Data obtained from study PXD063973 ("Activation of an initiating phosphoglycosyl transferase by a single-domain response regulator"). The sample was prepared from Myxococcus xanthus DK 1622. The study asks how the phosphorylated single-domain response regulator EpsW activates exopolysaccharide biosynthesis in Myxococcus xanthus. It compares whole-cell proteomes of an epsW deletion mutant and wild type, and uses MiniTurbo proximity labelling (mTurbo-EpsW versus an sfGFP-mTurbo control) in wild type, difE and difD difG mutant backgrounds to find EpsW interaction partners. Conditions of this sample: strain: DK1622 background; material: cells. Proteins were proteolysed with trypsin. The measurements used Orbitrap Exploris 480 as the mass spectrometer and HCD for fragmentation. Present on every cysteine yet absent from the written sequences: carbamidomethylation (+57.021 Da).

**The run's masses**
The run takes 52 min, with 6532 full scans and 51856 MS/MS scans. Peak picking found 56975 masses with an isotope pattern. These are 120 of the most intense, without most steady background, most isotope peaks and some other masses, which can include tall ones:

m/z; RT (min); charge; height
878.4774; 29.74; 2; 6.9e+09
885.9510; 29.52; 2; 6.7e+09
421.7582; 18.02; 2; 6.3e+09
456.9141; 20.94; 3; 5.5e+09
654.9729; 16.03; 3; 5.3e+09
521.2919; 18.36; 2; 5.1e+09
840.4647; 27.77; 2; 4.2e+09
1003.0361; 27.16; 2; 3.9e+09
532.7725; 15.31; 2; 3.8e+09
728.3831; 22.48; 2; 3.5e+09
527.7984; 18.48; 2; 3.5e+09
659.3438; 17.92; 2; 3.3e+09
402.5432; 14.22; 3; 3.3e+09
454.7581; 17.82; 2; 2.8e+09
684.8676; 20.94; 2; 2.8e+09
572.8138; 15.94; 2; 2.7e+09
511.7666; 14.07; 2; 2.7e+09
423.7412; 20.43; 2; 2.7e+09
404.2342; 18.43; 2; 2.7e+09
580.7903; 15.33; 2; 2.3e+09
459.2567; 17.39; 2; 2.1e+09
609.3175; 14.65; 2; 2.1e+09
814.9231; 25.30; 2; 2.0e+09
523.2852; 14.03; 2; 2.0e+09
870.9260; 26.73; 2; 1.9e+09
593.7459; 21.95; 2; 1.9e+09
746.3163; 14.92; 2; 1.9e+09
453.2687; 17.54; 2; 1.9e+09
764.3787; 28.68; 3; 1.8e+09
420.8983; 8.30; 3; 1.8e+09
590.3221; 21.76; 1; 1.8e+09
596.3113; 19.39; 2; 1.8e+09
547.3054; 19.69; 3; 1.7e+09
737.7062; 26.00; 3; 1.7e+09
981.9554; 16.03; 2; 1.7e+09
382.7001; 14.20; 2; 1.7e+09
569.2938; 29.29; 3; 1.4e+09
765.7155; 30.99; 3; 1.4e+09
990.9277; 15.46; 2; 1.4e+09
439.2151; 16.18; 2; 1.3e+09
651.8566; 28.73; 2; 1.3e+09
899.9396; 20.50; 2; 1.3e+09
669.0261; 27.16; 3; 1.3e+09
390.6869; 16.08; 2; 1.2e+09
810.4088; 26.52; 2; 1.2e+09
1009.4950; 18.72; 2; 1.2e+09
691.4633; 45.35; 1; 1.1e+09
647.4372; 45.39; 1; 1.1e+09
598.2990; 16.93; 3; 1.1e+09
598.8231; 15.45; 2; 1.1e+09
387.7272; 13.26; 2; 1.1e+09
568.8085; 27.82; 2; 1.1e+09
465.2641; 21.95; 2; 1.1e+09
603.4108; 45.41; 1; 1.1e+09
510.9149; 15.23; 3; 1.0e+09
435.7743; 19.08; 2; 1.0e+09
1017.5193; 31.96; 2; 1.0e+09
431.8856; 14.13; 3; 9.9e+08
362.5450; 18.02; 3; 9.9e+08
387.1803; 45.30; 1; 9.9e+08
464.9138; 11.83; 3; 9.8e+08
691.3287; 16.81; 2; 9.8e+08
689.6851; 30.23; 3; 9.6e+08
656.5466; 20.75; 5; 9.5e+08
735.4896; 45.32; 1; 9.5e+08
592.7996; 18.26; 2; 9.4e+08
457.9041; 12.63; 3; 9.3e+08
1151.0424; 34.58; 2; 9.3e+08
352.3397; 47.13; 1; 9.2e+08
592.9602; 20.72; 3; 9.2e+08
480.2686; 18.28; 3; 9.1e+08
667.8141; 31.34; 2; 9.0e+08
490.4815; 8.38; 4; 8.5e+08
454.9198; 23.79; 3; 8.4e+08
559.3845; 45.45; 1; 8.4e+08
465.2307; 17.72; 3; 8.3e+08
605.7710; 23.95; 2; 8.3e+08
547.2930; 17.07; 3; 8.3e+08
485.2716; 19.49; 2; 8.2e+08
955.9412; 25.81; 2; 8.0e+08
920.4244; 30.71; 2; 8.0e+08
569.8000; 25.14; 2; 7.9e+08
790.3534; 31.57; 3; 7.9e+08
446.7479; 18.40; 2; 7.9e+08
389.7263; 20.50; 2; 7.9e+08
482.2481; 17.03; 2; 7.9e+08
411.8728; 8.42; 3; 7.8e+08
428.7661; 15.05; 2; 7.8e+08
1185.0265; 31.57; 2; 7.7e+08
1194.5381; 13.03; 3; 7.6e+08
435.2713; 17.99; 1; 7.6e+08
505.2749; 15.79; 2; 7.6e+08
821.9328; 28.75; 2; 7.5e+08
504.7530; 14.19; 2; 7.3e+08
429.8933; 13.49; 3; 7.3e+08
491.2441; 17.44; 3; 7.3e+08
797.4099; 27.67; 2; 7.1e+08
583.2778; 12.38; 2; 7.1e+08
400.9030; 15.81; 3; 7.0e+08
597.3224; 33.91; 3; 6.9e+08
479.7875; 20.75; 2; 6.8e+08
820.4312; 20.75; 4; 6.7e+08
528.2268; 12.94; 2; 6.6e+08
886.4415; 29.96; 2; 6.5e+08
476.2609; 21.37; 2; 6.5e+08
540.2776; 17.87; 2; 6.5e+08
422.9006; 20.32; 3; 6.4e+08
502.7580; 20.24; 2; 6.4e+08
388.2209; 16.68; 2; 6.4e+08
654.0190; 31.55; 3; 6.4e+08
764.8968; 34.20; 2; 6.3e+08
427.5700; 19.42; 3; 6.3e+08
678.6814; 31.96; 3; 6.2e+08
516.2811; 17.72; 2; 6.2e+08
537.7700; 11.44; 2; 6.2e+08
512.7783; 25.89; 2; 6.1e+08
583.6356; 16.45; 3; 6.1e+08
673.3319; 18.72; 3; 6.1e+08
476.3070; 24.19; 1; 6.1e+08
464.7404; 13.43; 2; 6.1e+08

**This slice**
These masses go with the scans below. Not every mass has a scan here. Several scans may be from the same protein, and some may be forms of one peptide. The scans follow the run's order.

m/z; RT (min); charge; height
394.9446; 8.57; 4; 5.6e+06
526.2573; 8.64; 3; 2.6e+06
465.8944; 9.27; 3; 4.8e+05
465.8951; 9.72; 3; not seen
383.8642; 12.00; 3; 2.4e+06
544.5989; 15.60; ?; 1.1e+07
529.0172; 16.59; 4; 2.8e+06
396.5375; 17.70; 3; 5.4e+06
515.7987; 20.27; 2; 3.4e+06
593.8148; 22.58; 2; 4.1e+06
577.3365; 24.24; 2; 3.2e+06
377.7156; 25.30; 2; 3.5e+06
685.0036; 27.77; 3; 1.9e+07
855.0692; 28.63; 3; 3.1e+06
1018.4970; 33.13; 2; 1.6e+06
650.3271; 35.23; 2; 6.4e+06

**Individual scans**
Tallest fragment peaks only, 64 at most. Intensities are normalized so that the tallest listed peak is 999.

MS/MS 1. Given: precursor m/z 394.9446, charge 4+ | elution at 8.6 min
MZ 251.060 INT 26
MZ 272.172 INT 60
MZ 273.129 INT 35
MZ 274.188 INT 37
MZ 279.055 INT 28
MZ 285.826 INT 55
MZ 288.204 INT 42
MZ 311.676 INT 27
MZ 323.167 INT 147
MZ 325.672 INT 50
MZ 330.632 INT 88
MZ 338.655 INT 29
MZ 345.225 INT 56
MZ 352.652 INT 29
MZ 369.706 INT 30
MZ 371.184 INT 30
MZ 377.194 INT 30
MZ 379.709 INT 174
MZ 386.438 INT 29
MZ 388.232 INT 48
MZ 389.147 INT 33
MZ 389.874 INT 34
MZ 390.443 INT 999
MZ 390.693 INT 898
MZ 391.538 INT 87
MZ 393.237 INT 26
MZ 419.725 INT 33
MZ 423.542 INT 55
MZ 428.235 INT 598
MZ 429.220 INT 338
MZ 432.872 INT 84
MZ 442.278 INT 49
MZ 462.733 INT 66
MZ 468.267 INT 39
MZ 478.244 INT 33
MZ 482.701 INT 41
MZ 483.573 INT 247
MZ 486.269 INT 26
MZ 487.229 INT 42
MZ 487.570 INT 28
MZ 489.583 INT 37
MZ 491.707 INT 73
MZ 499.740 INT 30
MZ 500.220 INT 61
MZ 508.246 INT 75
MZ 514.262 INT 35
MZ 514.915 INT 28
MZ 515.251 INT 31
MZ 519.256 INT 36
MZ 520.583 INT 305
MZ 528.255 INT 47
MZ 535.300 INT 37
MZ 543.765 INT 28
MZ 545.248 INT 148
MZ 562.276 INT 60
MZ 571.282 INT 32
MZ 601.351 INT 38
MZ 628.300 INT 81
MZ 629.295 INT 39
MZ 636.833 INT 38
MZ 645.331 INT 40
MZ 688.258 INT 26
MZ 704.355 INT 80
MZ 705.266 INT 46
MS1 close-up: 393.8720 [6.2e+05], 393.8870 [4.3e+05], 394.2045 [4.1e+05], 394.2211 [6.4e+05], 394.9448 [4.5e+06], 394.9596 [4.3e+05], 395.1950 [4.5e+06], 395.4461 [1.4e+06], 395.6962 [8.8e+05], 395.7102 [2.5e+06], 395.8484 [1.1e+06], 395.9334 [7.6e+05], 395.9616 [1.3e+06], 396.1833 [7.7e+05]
What each peak is: 272.172 = y2 +PR | 645.331 = y5 +CGR | 323.167 = y5++ | 379.709 = y6++ +L | 428.235 = y7++ +P | 285.826 = y7+++ | 508.246 = y8++ +C | 429.220 = y10+++ +NR | 483.573 = y11+++ +Y | 562.276 = b4 | 468.267 = y4-NH3 | 628.300 = y5-NH3 | 419.725 = y7-NH3++ | 499.740 = y8-NH3++ | 389.147 = b3-NH3 | 545.248 = b4-NH3 | 273.129 = b4-NH3++ | 352.652 = b5-H2O++ | 390.443 = precursor-H2O++++ | 390.693 = precursor-NH3++++
Match: QYNRCPLCGRPR
Posterior probability: 99%

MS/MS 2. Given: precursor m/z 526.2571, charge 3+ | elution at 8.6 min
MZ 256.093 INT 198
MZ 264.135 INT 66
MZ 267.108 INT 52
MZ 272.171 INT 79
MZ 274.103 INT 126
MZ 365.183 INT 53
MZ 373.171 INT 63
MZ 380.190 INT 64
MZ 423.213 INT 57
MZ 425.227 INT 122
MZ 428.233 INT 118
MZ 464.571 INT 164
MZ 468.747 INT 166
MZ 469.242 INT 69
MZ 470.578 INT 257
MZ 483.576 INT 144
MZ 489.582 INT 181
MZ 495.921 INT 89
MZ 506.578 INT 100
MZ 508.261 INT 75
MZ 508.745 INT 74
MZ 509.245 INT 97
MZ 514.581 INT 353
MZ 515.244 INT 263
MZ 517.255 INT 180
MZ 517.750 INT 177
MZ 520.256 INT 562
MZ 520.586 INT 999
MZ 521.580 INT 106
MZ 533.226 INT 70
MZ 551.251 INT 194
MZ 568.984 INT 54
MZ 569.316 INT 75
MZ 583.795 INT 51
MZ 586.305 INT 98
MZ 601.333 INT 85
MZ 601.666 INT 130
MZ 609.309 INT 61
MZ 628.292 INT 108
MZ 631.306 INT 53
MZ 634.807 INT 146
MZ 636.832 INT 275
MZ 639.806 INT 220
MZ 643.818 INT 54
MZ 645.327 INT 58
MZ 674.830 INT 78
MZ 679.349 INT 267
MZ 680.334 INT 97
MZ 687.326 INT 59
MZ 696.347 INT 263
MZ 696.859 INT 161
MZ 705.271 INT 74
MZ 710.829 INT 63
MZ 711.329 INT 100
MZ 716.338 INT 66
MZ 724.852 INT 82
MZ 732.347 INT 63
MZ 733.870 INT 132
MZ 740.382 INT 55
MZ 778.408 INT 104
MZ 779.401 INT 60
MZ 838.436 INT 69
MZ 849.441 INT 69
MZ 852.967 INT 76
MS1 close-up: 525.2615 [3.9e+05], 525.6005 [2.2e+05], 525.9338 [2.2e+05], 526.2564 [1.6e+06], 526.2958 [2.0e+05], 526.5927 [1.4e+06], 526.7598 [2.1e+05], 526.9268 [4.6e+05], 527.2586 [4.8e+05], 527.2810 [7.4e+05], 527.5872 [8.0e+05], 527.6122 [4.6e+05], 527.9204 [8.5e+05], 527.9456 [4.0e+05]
The same neutral mass as scan 1, at another charge and at about the same time. Recurring here: scan 1's y2, y5 and y7++.
What each peak is: 272.171 = y2 +PR | 645.327 = y5 +CGR | 428.233 = y7++ +PL | 586.305 = y9++ +RC | 724.852 = y11++ +YN | 628.292 = y5-NH3 | 838.436 = y7-NH3 | 634.807 = y10-NH3++ | 716.338 = y11-NH3++ | 705.271 = b5-NH3 | 264.135 = a2 | 520.256 = precursor-H2O+++ | 520.586 = precursor-NH3+++
Match: QYNRCPLCGRPR
Posterior probability: 90%

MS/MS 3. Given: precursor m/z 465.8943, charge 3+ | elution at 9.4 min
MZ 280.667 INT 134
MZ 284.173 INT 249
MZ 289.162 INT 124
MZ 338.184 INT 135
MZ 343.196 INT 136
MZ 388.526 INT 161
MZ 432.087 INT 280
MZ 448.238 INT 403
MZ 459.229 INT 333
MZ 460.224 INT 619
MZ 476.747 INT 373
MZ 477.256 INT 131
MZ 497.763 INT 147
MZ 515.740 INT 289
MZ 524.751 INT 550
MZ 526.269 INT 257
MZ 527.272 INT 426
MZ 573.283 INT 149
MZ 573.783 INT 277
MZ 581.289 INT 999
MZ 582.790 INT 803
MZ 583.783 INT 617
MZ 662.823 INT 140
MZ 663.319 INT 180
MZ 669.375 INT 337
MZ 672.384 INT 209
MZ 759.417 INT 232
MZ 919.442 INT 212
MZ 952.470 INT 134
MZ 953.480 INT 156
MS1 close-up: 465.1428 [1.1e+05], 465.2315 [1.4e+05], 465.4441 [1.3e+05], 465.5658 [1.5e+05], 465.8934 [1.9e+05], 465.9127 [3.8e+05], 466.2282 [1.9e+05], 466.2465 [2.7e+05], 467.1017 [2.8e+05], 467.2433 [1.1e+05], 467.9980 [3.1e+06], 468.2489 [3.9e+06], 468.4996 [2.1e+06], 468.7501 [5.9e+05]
What each peak is: 672.384 = y6 | 759.417 = y7 +S | 919.442 = y8 +C | 460.224 = y8++ | 524.751 = y9++ +E | 581.289 = y10++ +L | 662.823 = y11++ +Y | 515.740 = y9-H2O++ | 459.229 = b4-H2O | 663.319 = y11++ isotope
Match: AYLECSSAKNPR
Posterior probability: 99%

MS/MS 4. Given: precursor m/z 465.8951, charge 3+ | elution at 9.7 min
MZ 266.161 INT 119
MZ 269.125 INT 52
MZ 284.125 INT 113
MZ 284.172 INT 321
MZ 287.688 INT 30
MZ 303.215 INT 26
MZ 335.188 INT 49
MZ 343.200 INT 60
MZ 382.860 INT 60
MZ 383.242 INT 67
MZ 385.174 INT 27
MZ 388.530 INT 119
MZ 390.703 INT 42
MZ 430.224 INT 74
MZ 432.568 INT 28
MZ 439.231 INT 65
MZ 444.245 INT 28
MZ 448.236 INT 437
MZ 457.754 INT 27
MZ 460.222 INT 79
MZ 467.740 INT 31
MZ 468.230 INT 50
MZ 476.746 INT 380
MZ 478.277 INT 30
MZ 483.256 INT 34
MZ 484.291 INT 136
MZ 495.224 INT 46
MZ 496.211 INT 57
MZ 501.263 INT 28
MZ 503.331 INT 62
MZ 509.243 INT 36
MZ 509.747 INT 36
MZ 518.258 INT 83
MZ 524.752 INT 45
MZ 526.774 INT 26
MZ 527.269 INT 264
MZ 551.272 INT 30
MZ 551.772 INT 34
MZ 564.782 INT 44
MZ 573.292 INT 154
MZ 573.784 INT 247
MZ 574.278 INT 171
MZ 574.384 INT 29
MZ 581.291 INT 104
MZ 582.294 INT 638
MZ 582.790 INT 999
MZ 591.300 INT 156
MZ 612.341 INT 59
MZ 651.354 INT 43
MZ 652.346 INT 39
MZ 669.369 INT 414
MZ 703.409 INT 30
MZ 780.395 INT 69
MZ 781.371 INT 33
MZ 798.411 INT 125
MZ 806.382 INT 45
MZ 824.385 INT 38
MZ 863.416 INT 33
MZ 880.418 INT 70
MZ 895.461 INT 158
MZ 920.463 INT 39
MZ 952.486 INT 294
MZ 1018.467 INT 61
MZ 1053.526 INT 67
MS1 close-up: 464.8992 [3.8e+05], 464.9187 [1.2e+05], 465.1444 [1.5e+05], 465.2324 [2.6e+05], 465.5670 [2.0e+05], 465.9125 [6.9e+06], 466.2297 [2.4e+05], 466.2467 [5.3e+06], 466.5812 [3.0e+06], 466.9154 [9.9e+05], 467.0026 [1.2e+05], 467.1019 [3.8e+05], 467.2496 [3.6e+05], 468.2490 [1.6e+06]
The same precursor as scan 3 and at about the same time. Shared peaks include that scan's y8++, y9++ and y10++.
What each peak is: 460.222 = y8++ | 524.752 = y9++ +E | 581.291 = y10++ +L
Match: AYLECSSAKNPR
Posterior probability: 90%
Another precursor seems to contribute: TIQTGPEGQTVHK/3 at m/z 465.91, with 284.172 = y2 | 343.200 = b3 | 383.242 = y3 | 444.245 = b4 | 484.291 = y4 | 501.263 = b5 | 669.369 = y6 | 798.411 = y7 | 895.461 = y8 | 952.486 = y9 | 1053.526 = y10

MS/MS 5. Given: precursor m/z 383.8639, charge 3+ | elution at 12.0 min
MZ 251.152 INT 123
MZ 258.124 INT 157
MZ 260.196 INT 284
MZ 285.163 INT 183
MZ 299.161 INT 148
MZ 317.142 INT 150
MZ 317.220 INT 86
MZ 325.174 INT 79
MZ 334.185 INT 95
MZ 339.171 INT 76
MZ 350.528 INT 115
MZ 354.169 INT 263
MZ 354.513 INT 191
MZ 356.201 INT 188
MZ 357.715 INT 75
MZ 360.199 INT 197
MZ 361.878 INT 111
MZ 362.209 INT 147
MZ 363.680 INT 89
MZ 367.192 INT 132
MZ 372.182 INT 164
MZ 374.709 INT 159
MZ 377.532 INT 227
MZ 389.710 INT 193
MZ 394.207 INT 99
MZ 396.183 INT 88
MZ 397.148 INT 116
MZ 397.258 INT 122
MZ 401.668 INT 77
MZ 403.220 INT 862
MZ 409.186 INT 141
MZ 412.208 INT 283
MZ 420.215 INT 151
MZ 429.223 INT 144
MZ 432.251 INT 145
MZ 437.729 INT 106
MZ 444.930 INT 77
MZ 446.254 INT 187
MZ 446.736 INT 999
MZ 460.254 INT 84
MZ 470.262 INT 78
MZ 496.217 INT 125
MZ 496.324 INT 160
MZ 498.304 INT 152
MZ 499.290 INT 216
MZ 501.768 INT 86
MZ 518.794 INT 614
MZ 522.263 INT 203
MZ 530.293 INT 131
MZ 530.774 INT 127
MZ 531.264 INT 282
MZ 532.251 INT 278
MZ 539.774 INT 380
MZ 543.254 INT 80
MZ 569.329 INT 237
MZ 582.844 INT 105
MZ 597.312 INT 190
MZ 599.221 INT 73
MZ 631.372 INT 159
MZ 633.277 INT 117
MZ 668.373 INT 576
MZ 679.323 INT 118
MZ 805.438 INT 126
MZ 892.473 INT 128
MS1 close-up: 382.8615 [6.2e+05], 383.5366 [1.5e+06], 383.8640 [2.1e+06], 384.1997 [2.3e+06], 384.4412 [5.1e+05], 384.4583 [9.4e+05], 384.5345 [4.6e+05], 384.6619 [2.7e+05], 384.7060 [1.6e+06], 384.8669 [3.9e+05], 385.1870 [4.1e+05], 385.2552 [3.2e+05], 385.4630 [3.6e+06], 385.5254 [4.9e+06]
What each peak is: 260.196 = y2 +LK | 397.258 = y3 +H | 496.324 = y4 +V | 668.373 = y6 +GD | 805.438 = y7 +H | 403.220 = y7++ | 892.473 = y8 +S | 446.736 = y8++ | 539.774 = y9++ +W | 258.124 = b2 +AW | 437.729 = y8-H2O++ | 530.774 = y9-H2O++ | 531.264 = y9-NH3++ | 397.148 = internal SHGD | 409.186 = internal HGDV
Match: AWSHGDVHLK
Posterior probability: 99%

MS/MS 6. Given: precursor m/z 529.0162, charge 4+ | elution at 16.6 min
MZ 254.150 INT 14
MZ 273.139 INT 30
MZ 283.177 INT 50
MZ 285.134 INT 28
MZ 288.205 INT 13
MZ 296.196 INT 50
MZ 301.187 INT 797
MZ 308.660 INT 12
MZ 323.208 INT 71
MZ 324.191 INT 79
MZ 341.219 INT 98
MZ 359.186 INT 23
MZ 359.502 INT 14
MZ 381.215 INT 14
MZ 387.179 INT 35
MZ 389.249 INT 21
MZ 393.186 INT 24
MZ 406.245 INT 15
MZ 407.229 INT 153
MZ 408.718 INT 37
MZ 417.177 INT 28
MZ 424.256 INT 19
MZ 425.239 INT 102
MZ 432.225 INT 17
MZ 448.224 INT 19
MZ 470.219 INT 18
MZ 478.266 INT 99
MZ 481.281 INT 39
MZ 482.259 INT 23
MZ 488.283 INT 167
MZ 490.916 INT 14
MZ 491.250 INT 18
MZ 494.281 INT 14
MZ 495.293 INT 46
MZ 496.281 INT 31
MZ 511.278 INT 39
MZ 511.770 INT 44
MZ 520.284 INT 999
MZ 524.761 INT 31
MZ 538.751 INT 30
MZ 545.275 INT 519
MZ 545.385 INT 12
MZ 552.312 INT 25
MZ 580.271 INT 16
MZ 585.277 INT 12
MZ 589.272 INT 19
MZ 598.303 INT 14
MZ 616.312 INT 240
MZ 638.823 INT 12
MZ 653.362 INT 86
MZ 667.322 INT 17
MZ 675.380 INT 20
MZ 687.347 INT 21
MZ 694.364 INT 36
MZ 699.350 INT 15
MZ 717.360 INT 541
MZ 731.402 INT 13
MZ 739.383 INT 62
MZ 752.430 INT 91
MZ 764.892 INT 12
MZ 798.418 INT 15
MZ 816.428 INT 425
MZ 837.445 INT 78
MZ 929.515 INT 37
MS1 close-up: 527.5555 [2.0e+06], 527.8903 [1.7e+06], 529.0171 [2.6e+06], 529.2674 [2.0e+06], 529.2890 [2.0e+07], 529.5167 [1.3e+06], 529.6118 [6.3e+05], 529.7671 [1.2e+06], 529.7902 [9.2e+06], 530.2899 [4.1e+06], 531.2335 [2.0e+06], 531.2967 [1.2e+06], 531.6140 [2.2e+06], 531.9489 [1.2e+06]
What each peak is: 288.205 = y2 +LR | 389.249 = y3 +T | 837.445 = y7 | 764.892 = y14++ | 285.134 = b2 +HF | 585.277 = b5 +DGK | 470.219 = b9++ | 538.751 = b10++ +H | 359.502 = b10+++ | 589.272 = b11++ +T | 393.186 = b11+++ | 667.322 = b13++ +VG | 580.271 = b11-H2O++ | 524.761 = precursor-NH3++++
Match: HFDGKPEGAHTVGYEVTLR
Posterior probability: 90%
Another precursor seems to contribute: QLVTAPM[Oxidation]PGK/2 at m/z 529.29, with 301.187 = y3 | 341.219 = b3 | 448.224 = y4 | 545.275 = y5 | 616.312 = y6 | 717.360 = y7 | 816.428 = y8 | 929.515 = y9

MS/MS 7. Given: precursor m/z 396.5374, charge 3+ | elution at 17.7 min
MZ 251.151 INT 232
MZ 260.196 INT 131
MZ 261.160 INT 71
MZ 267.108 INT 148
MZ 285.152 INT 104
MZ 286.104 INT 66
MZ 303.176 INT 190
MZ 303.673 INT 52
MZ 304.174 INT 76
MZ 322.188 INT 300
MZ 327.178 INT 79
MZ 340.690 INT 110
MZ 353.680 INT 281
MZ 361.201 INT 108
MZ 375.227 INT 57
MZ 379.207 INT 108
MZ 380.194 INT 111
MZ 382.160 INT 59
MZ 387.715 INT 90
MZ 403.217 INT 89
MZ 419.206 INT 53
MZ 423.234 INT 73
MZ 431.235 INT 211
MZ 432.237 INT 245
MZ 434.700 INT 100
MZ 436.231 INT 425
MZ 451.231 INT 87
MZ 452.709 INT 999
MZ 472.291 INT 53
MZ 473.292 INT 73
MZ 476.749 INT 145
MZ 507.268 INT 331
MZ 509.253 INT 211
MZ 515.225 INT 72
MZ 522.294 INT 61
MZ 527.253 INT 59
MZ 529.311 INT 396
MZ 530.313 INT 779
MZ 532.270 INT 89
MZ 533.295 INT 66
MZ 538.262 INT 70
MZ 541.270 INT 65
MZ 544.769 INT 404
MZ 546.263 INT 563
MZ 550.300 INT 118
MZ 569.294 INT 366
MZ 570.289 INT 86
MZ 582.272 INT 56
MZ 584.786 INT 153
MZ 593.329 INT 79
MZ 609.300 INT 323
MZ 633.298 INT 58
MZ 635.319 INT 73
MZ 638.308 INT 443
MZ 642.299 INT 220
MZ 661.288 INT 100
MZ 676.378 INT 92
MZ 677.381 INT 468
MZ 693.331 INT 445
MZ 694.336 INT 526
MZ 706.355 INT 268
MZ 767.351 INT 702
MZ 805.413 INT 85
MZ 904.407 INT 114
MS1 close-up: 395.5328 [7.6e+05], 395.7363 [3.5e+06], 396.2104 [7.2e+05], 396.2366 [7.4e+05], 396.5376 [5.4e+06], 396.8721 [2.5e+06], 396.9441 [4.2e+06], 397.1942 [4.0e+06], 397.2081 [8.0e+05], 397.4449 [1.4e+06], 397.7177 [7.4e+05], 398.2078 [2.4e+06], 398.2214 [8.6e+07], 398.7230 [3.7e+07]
What each peak is: 322.188 = y2 +FR | 379.207 = y3 +G | 436.231 = y4 +G | 507.268 = y5 +A | 638.308 = y6 +M | 767.351 = y7 +E | 904.407 = y8 +H | 452.709 = y8++ | 509.253 = y9++ +L | 544.769 = y10++ +A | 550.300 = b5 | 361.201 = y3-H2O | 419.206 = y4-NH3 | 380.194 = internal LHE | 451.231 = internal ALHE
Match: VALHEMAGGFR
Posterior probability: 99%

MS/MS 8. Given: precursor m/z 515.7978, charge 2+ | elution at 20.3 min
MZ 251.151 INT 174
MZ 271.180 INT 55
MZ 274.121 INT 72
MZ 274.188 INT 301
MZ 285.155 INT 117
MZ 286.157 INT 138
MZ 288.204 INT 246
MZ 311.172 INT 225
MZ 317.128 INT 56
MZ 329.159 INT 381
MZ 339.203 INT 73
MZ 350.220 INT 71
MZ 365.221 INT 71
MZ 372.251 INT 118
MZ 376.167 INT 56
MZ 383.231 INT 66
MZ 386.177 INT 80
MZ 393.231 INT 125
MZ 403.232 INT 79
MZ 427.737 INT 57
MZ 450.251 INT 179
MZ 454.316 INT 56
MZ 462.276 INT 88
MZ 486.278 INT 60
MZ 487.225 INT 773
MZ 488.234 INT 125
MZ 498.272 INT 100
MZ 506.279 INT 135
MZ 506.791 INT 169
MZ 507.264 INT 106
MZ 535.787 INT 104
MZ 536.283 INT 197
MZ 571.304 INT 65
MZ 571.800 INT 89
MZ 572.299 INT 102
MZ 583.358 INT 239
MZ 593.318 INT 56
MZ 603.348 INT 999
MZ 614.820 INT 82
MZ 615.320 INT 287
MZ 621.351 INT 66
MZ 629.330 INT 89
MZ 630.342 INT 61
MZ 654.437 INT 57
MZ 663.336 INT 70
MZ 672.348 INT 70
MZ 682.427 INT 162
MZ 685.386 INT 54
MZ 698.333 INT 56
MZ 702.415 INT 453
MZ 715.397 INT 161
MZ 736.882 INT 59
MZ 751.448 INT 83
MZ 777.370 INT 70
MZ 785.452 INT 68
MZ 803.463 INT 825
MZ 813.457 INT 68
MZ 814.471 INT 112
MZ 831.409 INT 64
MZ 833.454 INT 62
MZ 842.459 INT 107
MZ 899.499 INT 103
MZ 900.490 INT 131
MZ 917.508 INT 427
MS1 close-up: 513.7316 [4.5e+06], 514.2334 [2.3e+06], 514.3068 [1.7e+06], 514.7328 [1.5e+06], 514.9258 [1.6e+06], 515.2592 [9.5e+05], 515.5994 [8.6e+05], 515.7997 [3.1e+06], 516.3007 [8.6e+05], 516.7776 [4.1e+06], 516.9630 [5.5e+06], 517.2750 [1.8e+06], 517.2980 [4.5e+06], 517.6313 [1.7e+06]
What each peak is: 274.188 = y2 +VR | 403.232 = y3 +E | 603.348 = y5 +SL | 702.415 = y6 +V | 803.463 = y7 +T | 917.508 = y8 +N | 685.386 = y6-NH3 | 785.452 = y7-H2O | 393.231 = y7-H2O++ | 899.499 = y8-H2O | 450.251 = y8-H2O++ | 311.172 = b3-H2O | 506.791 = precursor-H2O++
Match: INTVSLEVR
Posterior probability: 99%

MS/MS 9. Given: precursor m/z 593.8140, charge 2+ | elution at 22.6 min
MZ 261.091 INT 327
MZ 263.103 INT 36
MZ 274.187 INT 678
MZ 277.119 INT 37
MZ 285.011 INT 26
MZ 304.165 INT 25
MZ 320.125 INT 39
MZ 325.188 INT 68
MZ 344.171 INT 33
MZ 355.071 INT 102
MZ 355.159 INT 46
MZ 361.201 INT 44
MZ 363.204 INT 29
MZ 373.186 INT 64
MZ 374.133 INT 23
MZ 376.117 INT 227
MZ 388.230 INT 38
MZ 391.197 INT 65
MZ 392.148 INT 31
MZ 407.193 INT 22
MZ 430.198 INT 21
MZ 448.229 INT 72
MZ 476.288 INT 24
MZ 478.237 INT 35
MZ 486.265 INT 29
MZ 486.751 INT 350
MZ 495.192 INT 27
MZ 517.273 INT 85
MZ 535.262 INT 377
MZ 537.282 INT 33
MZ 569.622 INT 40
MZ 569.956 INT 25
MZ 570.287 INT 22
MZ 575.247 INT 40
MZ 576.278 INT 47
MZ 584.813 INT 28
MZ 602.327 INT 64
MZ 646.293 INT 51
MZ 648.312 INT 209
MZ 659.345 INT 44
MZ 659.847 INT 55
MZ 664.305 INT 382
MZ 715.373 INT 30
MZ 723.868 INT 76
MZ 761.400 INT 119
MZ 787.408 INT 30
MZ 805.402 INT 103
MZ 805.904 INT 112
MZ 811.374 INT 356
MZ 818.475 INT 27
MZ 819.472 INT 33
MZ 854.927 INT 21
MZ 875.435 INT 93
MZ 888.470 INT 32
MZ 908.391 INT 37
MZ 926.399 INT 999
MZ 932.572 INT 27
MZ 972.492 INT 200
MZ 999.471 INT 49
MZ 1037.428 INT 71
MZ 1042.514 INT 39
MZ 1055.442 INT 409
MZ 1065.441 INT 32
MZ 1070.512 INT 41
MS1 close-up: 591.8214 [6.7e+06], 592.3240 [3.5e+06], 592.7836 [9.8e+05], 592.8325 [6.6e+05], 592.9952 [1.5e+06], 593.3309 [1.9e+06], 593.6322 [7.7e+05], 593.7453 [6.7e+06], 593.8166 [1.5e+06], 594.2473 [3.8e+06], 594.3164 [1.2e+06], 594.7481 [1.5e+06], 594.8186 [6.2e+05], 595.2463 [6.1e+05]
What each peak is: 388.230 = y4 | 517.273 = y5 +E | 648.312 = y6 +M | 761.400 = y7 +I | 875.435 = y8 +N | 972.492 = y9 +P | 486.751 = y9++ | 478.237 = y9-NH3++ | 584.813 = precursor-H2O++
Match: LTPNIMEAAAR
Posterior probability: 99%
Another precursor seems to contribute: MEDFESSWR/2 at m/z 593.75, with 261.091 = b2 | 361.201 = y2 | 376.117 = b3 | 448.229 = y3 | 535.262 = y4 | 664.305 = y5 | 811.374 = y6 | 926.399 = y7 | 1055.442 = y8

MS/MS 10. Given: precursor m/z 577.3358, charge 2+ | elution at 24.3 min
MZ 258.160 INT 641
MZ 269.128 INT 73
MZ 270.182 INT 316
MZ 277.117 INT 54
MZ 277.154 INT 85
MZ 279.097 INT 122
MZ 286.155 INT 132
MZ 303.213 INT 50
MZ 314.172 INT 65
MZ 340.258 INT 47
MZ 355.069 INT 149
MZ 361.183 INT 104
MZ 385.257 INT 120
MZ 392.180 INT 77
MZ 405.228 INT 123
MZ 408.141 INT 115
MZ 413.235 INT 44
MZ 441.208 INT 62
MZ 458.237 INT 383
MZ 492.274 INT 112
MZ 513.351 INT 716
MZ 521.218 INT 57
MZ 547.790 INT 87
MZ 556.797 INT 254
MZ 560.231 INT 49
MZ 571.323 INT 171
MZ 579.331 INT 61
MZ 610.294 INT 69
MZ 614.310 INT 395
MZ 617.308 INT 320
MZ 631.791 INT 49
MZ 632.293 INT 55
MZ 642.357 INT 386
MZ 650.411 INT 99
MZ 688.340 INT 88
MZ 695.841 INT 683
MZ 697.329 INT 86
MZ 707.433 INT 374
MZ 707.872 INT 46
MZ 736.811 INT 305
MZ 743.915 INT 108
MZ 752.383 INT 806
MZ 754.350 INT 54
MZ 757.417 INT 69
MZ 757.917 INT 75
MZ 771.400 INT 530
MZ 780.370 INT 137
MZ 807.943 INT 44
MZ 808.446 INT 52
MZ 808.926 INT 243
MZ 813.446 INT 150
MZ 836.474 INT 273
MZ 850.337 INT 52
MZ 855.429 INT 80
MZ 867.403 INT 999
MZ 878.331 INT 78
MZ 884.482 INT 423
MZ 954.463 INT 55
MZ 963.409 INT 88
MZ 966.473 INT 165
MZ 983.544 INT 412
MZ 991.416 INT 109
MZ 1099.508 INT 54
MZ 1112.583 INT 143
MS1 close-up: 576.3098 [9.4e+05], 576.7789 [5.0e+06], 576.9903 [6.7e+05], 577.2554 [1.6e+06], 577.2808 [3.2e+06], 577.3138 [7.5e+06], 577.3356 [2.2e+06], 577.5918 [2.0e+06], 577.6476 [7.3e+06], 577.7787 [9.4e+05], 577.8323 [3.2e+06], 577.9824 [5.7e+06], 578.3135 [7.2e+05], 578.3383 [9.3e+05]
What each peak is: 361.183 = y3 +GER | 458.237 = y4 +P | 571.323 = y5 +L | 642.357 = y6 +A | 771.400 = y7 +E | 884.482 = y8 +L | 983.544 = y9 +V | 270.182 = b3 +AVV | 286.155 = y2-H2O | 441.208 = y4-NH3 | 314.172 = internal LEA
Match: AVVLEALPGER
Posterior probability: 90%
Another precursor seems to contribute: ILLYDEFEGHPLRK/3 at m/z 577.31, with 303.213 = y2 | 340.258 = b3 | 513.351 = y4 | 650.411 = y5 | 707.433 = y6 | 836.474 = y7 | 1112.583 = y9

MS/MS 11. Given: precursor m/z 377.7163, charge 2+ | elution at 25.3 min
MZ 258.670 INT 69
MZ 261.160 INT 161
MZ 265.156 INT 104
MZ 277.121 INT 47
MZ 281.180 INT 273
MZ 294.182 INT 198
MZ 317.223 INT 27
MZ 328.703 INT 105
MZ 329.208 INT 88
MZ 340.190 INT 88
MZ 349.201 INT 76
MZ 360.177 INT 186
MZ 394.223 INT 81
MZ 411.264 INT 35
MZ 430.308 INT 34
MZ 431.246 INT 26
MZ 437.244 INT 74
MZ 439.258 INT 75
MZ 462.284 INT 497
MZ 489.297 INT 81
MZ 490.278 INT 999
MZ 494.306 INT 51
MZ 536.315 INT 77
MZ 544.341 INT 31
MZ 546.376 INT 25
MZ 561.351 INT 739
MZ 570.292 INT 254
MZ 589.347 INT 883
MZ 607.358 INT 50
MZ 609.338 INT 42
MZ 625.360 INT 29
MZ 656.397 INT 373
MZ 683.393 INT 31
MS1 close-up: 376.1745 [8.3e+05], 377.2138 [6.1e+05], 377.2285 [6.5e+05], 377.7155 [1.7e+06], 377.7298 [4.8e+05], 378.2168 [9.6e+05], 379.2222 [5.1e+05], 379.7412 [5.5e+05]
What each peak is: none made
Match: unknown

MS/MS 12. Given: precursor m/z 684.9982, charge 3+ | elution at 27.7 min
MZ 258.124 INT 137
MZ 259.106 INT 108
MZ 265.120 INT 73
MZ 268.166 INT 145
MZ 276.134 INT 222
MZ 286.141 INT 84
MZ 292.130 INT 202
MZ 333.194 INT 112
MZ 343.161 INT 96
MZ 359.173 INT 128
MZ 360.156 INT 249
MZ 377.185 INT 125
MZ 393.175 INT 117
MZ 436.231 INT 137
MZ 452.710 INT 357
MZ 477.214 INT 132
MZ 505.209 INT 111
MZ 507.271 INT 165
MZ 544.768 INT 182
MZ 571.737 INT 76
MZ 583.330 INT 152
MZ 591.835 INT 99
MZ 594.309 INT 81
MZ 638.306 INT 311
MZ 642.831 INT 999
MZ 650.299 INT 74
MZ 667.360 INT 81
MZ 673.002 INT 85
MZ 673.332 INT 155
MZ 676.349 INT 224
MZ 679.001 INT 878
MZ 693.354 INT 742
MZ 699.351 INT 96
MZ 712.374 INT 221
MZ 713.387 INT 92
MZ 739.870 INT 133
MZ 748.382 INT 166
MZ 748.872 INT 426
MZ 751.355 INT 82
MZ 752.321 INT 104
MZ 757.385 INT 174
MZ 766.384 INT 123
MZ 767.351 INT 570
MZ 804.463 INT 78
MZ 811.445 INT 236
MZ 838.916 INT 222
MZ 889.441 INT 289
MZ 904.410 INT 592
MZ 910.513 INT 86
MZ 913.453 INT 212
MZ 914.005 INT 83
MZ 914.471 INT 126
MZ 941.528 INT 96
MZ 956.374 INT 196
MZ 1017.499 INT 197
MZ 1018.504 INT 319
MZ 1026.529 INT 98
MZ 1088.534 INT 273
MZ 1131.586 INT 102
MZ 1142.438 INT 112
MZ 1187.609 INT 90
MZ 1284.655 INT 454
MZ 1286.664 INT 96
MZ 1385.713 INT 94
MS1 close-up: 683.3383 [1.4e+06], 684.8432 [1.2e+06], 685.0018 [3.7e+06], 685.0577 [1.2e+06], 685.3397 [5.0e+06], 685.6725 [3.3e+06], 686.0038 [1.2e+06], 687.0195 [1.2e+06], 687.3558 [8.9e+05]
Against scan 7, this peptide measures about 865.38 Da heavier. Shared peaks include that scan's y4, y5, y6, y7, y8, y8++ and y10++.
What each peak is: 436.231 = y4 | 507.271 = y5 +A | 638.306 = y6 +M | 767.351 = y7 +E | 904.410 = y8 +H | 452.710 = y8++ | 1017.499 = y9 +L | 1088.534 = y10 +A | 544.768 = y10++ | 1187.609 = y11 +V | 594.309 = y11++ | 1284.655 = y12 +P | 642.831 = y12++ | 1385.713 = y13 +T | 693.354 = y13++ | 757.385 = y14++ +Q | 838.916 = y15++ +Y | 889.441 = y16++ +T | 276.134 = b2 +QF | 377.185 = b3 +T | 1286.664 = b11 | 748.382 = y14-H2O++ | 748.872 = y14-NH3++ | 258.124 = b2-H2O | 259.106 = b2-NH3 | 359.173 = b3-H2O | 360.156 = b3-NH3 | 650.299 = b5-H2O | 751.355 = b6-H2O | 752.321 = b6-NH3 | 1018.504 = b9-H2O | 1131.586 = b10-H2O | 699.351 = b12-H2O++ | 679.001 = precursor-H2O+++ | 265.120 = internal TY | 268.166 = internal PVA | 292.130 = internal YQ | 393.175 = internal TYQ
Match: QFTYQTPVALHEMAGGFR
Posterior probability: 90%
Another precursor seems to contribute: DSLHEQDMWVVEGLTHR/3 at m/z 684.66, with 583.330 = y5 | 712.374 = y6 | 811.445 = y7 | 910.513 = y8 | 956.374 = b8

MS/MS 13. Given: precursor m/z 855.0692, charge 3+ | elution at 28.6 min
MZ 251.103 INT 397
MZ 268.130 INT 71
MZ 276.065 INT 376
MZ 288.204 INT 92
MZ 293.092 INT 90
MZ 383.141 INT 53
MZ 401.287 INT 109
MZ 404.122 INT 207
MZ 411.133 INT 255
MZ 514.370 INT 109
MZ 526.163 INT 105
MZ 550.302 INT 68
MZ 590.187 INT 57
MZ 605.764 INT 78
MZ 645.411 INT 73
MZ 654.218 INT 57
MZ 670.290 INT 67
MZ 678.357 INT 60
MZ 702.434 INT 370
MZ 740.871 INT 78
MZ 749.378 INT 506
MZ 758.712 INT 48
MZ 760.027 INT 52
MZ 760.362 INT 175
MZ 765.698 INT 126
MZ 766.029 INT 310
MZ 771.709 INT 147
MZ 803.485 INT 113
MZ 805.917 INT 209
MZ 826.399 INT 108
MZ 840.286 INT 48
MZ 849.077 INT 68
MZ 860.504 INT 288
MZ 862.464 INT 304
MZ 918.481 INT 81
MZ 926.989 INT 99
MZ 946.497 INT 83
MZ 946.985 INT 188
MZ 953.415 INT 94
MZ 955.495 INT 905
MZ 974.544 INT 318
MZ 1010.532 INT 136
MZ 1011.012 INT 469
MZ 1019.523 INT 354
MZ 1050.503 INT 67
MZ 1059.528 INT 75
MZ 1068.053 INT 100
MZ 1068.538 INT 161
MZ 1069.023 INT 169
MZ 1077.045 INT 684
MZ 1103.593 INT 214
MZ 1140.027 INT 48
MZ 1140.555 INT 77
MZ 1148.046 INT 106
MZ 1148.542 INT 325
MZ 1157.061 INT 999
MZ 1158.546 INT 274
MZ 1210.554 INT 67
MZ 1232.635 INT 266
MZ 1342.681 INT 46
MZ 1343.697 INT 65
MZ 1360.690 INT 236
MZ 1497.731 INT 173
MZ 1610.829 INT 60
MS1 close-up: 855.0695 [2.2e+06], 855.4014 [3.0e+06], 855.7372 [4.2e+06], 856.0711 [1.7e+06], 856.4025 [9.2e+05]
What each peak is: 288.204 = y2 +LR | 401.287 = y3 +L | 514.370 = y4 +L | 645.411 = y5 +M | 702.434 = y6 +G | 803.485 = y7 +T | 860.504 = y8 +G | 974.544 = y9 +N | 1103.593 = y10 +E | 1232.635 = y11 +E | 1360.690 = y12 +Q | 1497.731 = y13 +H | 749.378 = y13++ | 1610.829 = y14 +L | 805.917 = y14++ | 862.464 = y15++ +L | 926.989 = y16++ +E | 955.495 = y17++ +G | 1019.523 = y18++ +Q | 1077.045 = y19++ +D | 1157.061 = y20++ +C | 771.709 = y20+++ | 251.103 = b2 +SY | 411.133 = b3 +C | 526.163 = b4 +D | 654.218 = b5 +Q | 840.286 = b7 +GE | 1342.681 = y12-H2O | 740.871 = y13-NH3++ | 918.481 = y16-NH3++ | 946.497 = y17-H2O++ | 946.985 = y17-NH3++ | 1010.532 = y18-H2O++ | 1011.012 = y18-NH3++ | 1068.538 = y19-NH3++ | 1148.046 = y20-H2O++ | 1148.542 = y20-NH3++ | 383.141 = a3 | 849.077 = precursor-H2O+++ | 276.065 = internal CD | 404.122 = internal CDQ
Match: SYCDQGELLHQEENGTGMLLLR
Posterior probability: 99%

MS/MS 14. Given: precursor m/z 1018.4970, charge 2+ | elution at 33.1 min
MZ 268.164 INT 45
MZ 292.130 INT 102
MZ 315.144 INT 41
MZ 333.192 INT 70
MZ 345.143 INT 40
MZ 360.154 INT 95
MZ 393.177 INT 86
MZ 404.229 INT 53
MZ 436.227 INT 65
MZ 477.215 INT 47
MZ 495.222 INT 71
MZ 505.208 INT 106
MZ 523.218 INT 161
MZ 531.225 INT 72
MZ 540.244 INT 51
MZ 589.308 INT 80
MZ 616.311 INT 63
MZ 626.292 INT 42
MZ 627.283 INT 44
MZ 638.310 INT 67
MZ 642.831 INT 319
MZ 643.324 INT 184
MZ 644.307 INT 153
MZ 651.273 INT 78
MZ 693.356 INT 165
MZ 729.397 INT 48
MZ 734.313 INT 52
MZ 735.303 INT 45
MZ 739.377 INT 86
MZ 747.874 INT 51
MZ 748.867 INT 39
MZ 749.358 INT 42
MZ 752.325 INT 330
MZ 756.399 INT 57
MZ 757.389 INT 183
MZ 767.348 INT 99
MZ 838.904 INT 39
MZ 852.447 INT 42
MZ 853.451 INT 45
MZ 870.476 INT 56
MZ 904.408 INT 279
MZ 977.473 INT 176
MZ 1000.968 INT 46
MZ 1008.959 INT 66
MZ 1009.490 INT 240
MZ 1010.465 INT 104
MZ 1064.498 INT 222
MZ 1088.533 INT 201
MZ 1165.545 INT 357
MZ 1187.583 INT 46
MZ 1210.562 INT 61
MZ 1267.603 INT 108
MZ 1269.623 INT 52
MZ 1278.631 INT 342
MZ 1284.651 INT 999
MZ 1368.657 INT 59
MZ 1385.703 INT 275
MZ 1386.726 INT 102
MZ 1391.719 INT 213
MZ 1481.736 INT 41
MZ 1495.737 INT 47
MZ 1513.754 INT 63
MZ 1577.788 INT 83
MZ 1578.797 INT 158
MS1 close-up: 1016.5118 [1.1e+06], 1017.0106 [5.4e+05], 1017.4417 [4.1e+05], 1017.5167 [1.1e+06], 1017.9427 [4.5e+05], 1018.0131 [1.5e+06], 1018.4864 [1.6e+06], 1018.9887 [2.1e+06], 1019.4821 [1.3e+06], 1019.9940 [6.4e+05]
Relative to scan 12, the neutral mass is about 16.99 Da lighter. Shared peaks include that scan's y10, y11, y12, y12++, y13, y13++, y14++ and y15++.
What each peak is: 436.227 = y4 | 638.310 = y6 +MA | 767.348 = y7 +E | 904.408 = y8 +H | 1088.533 = y10 +AL | 1187.583 = y11 +V | 1284.651 = y12 +P | 642.831 = y12++ | 1385.703 = y13 +T | 693.356 = y13++ | 1513.754 = y14 +Q | 757.389 = y14++ | 838.904 = y15++ +Y | 360.154 = b3 +[Gln->pyro-Glu]-QFT | 523.218 = b4 +Y | 651.273 = b5 +Q | 752.325 = b6 +T | 1269.623 = b11 | 1267.603 = y12-NH3 | 1368.657 = y13-NH3 | 1495.737 = y14-H2O | 748.867 = y14-NH3++ | 505.208 = b4-H2O | 734.313 = b6-H2O | 735.303 = b6-NH3 | 495.222 = a4 | 1009.490 = precursor-H2O++ | 268.164 = internal PVA | 292.130 = internal YQ | 393.177 = internal TYQ | 540.244 = internal FTYQ
Match: [Gln->pyro-Glu]-QFTYQTPVALHEMAGGFR
Posterior probability: 90%

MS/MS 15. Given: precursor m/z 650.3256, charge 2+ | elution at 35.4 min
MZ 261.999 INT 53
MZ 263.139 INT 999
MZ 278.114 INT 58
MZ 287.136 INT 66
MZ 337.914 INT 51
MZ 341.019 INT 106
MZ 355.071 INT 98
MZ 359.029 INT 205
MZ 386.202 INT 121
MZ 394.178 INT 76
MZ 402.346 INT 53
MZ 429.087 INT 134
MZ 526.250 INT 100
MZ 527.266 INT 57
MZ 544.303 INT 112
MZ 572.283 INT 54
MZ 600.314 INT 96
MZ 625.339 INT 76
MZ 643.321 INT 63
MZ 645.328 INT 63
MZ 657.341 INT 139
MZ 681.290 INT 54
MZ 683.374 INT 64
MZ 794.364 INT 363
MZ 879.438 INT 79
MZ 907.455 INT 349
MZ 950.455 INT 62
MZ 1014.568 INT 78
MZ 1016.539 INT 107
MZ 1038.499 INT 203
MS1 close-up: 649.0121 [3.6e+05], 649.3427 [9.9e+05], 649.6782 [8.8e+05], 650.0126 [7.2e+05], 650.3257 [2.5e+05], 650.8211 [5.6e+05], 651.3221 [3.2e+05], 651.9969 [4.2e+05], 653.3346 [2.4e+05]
What each peak is: none made
Match: none found

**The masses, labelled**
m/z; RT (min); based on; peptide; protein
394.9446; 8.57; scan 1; QYNRCPLCGRPR; rpsZ
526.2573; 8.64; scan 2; QYNRCPLCGRPR; rpsZ
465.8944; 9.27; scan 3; AYLECSSAKNPR; DUF2378 family protein (Q1DEJ7)
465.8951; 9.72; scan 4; AYLECSSAKNPR; DUF2378 family protein (Q1DEJ7)
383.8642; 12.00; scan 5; AWSHGDVHLK; Aminoglycoside phosphotransferase domain-containing protein (Q1D1T6)
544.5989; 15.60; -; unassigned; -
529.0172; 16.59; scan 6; HFDGKPEGAHTVGYEVTLR; DUF2378 family protein (Q1DEJ7)
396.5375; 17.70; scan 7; VALHEMAGGFR; DUF2378 family protein (Q1DEJ7)
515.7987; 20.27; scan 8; INTVSLEVR; Aminoglycoside phosphotransferase domain-containing protein (Q1D1T6)
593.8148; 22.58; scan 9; LTPNIMEAAAR; Aminoglycoside phosphotransferase domain-containing protein (Q1D1T6)
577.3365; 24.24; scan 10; AVVLEALPGER; Aminoglycoside phosphotransferase domain-containing protein (Q1D1T6)
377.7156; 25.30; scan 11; unassigned; -
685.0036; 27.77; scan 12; QFTYQTPVALHEMAGGFR; DUF2378 family protein (Q1DEJ7)
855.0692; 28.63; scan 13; SYCDQGELLHQEENGTGMLLLR; DUF2378 family protein (Q1DEJ7)
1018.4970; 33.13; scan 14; [Gln->pyro-Glu]-QFTYQTPVALHEMAGGFR; DUF2378 family protein (Q1DEJ7)
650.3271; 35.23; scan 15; unassigned; -

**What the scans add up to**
- Scans 3, 4, 6, 7, 12, 13 and 14: 5 peptides of DUF2378 family protein (MXAN_0658, Q1DEJ7). These scans cover residues 73-91 and 119-170 of its 189 residues.
- Scans 5, 8, 9 and 10: 4 peptides of Aminoglycoside phosphotransferase domain-containing protein (MXAN_5235, Q1D1T6). These scans cover residues 24-32, 97-107, 117-127 and 143-152 of its 279 residues.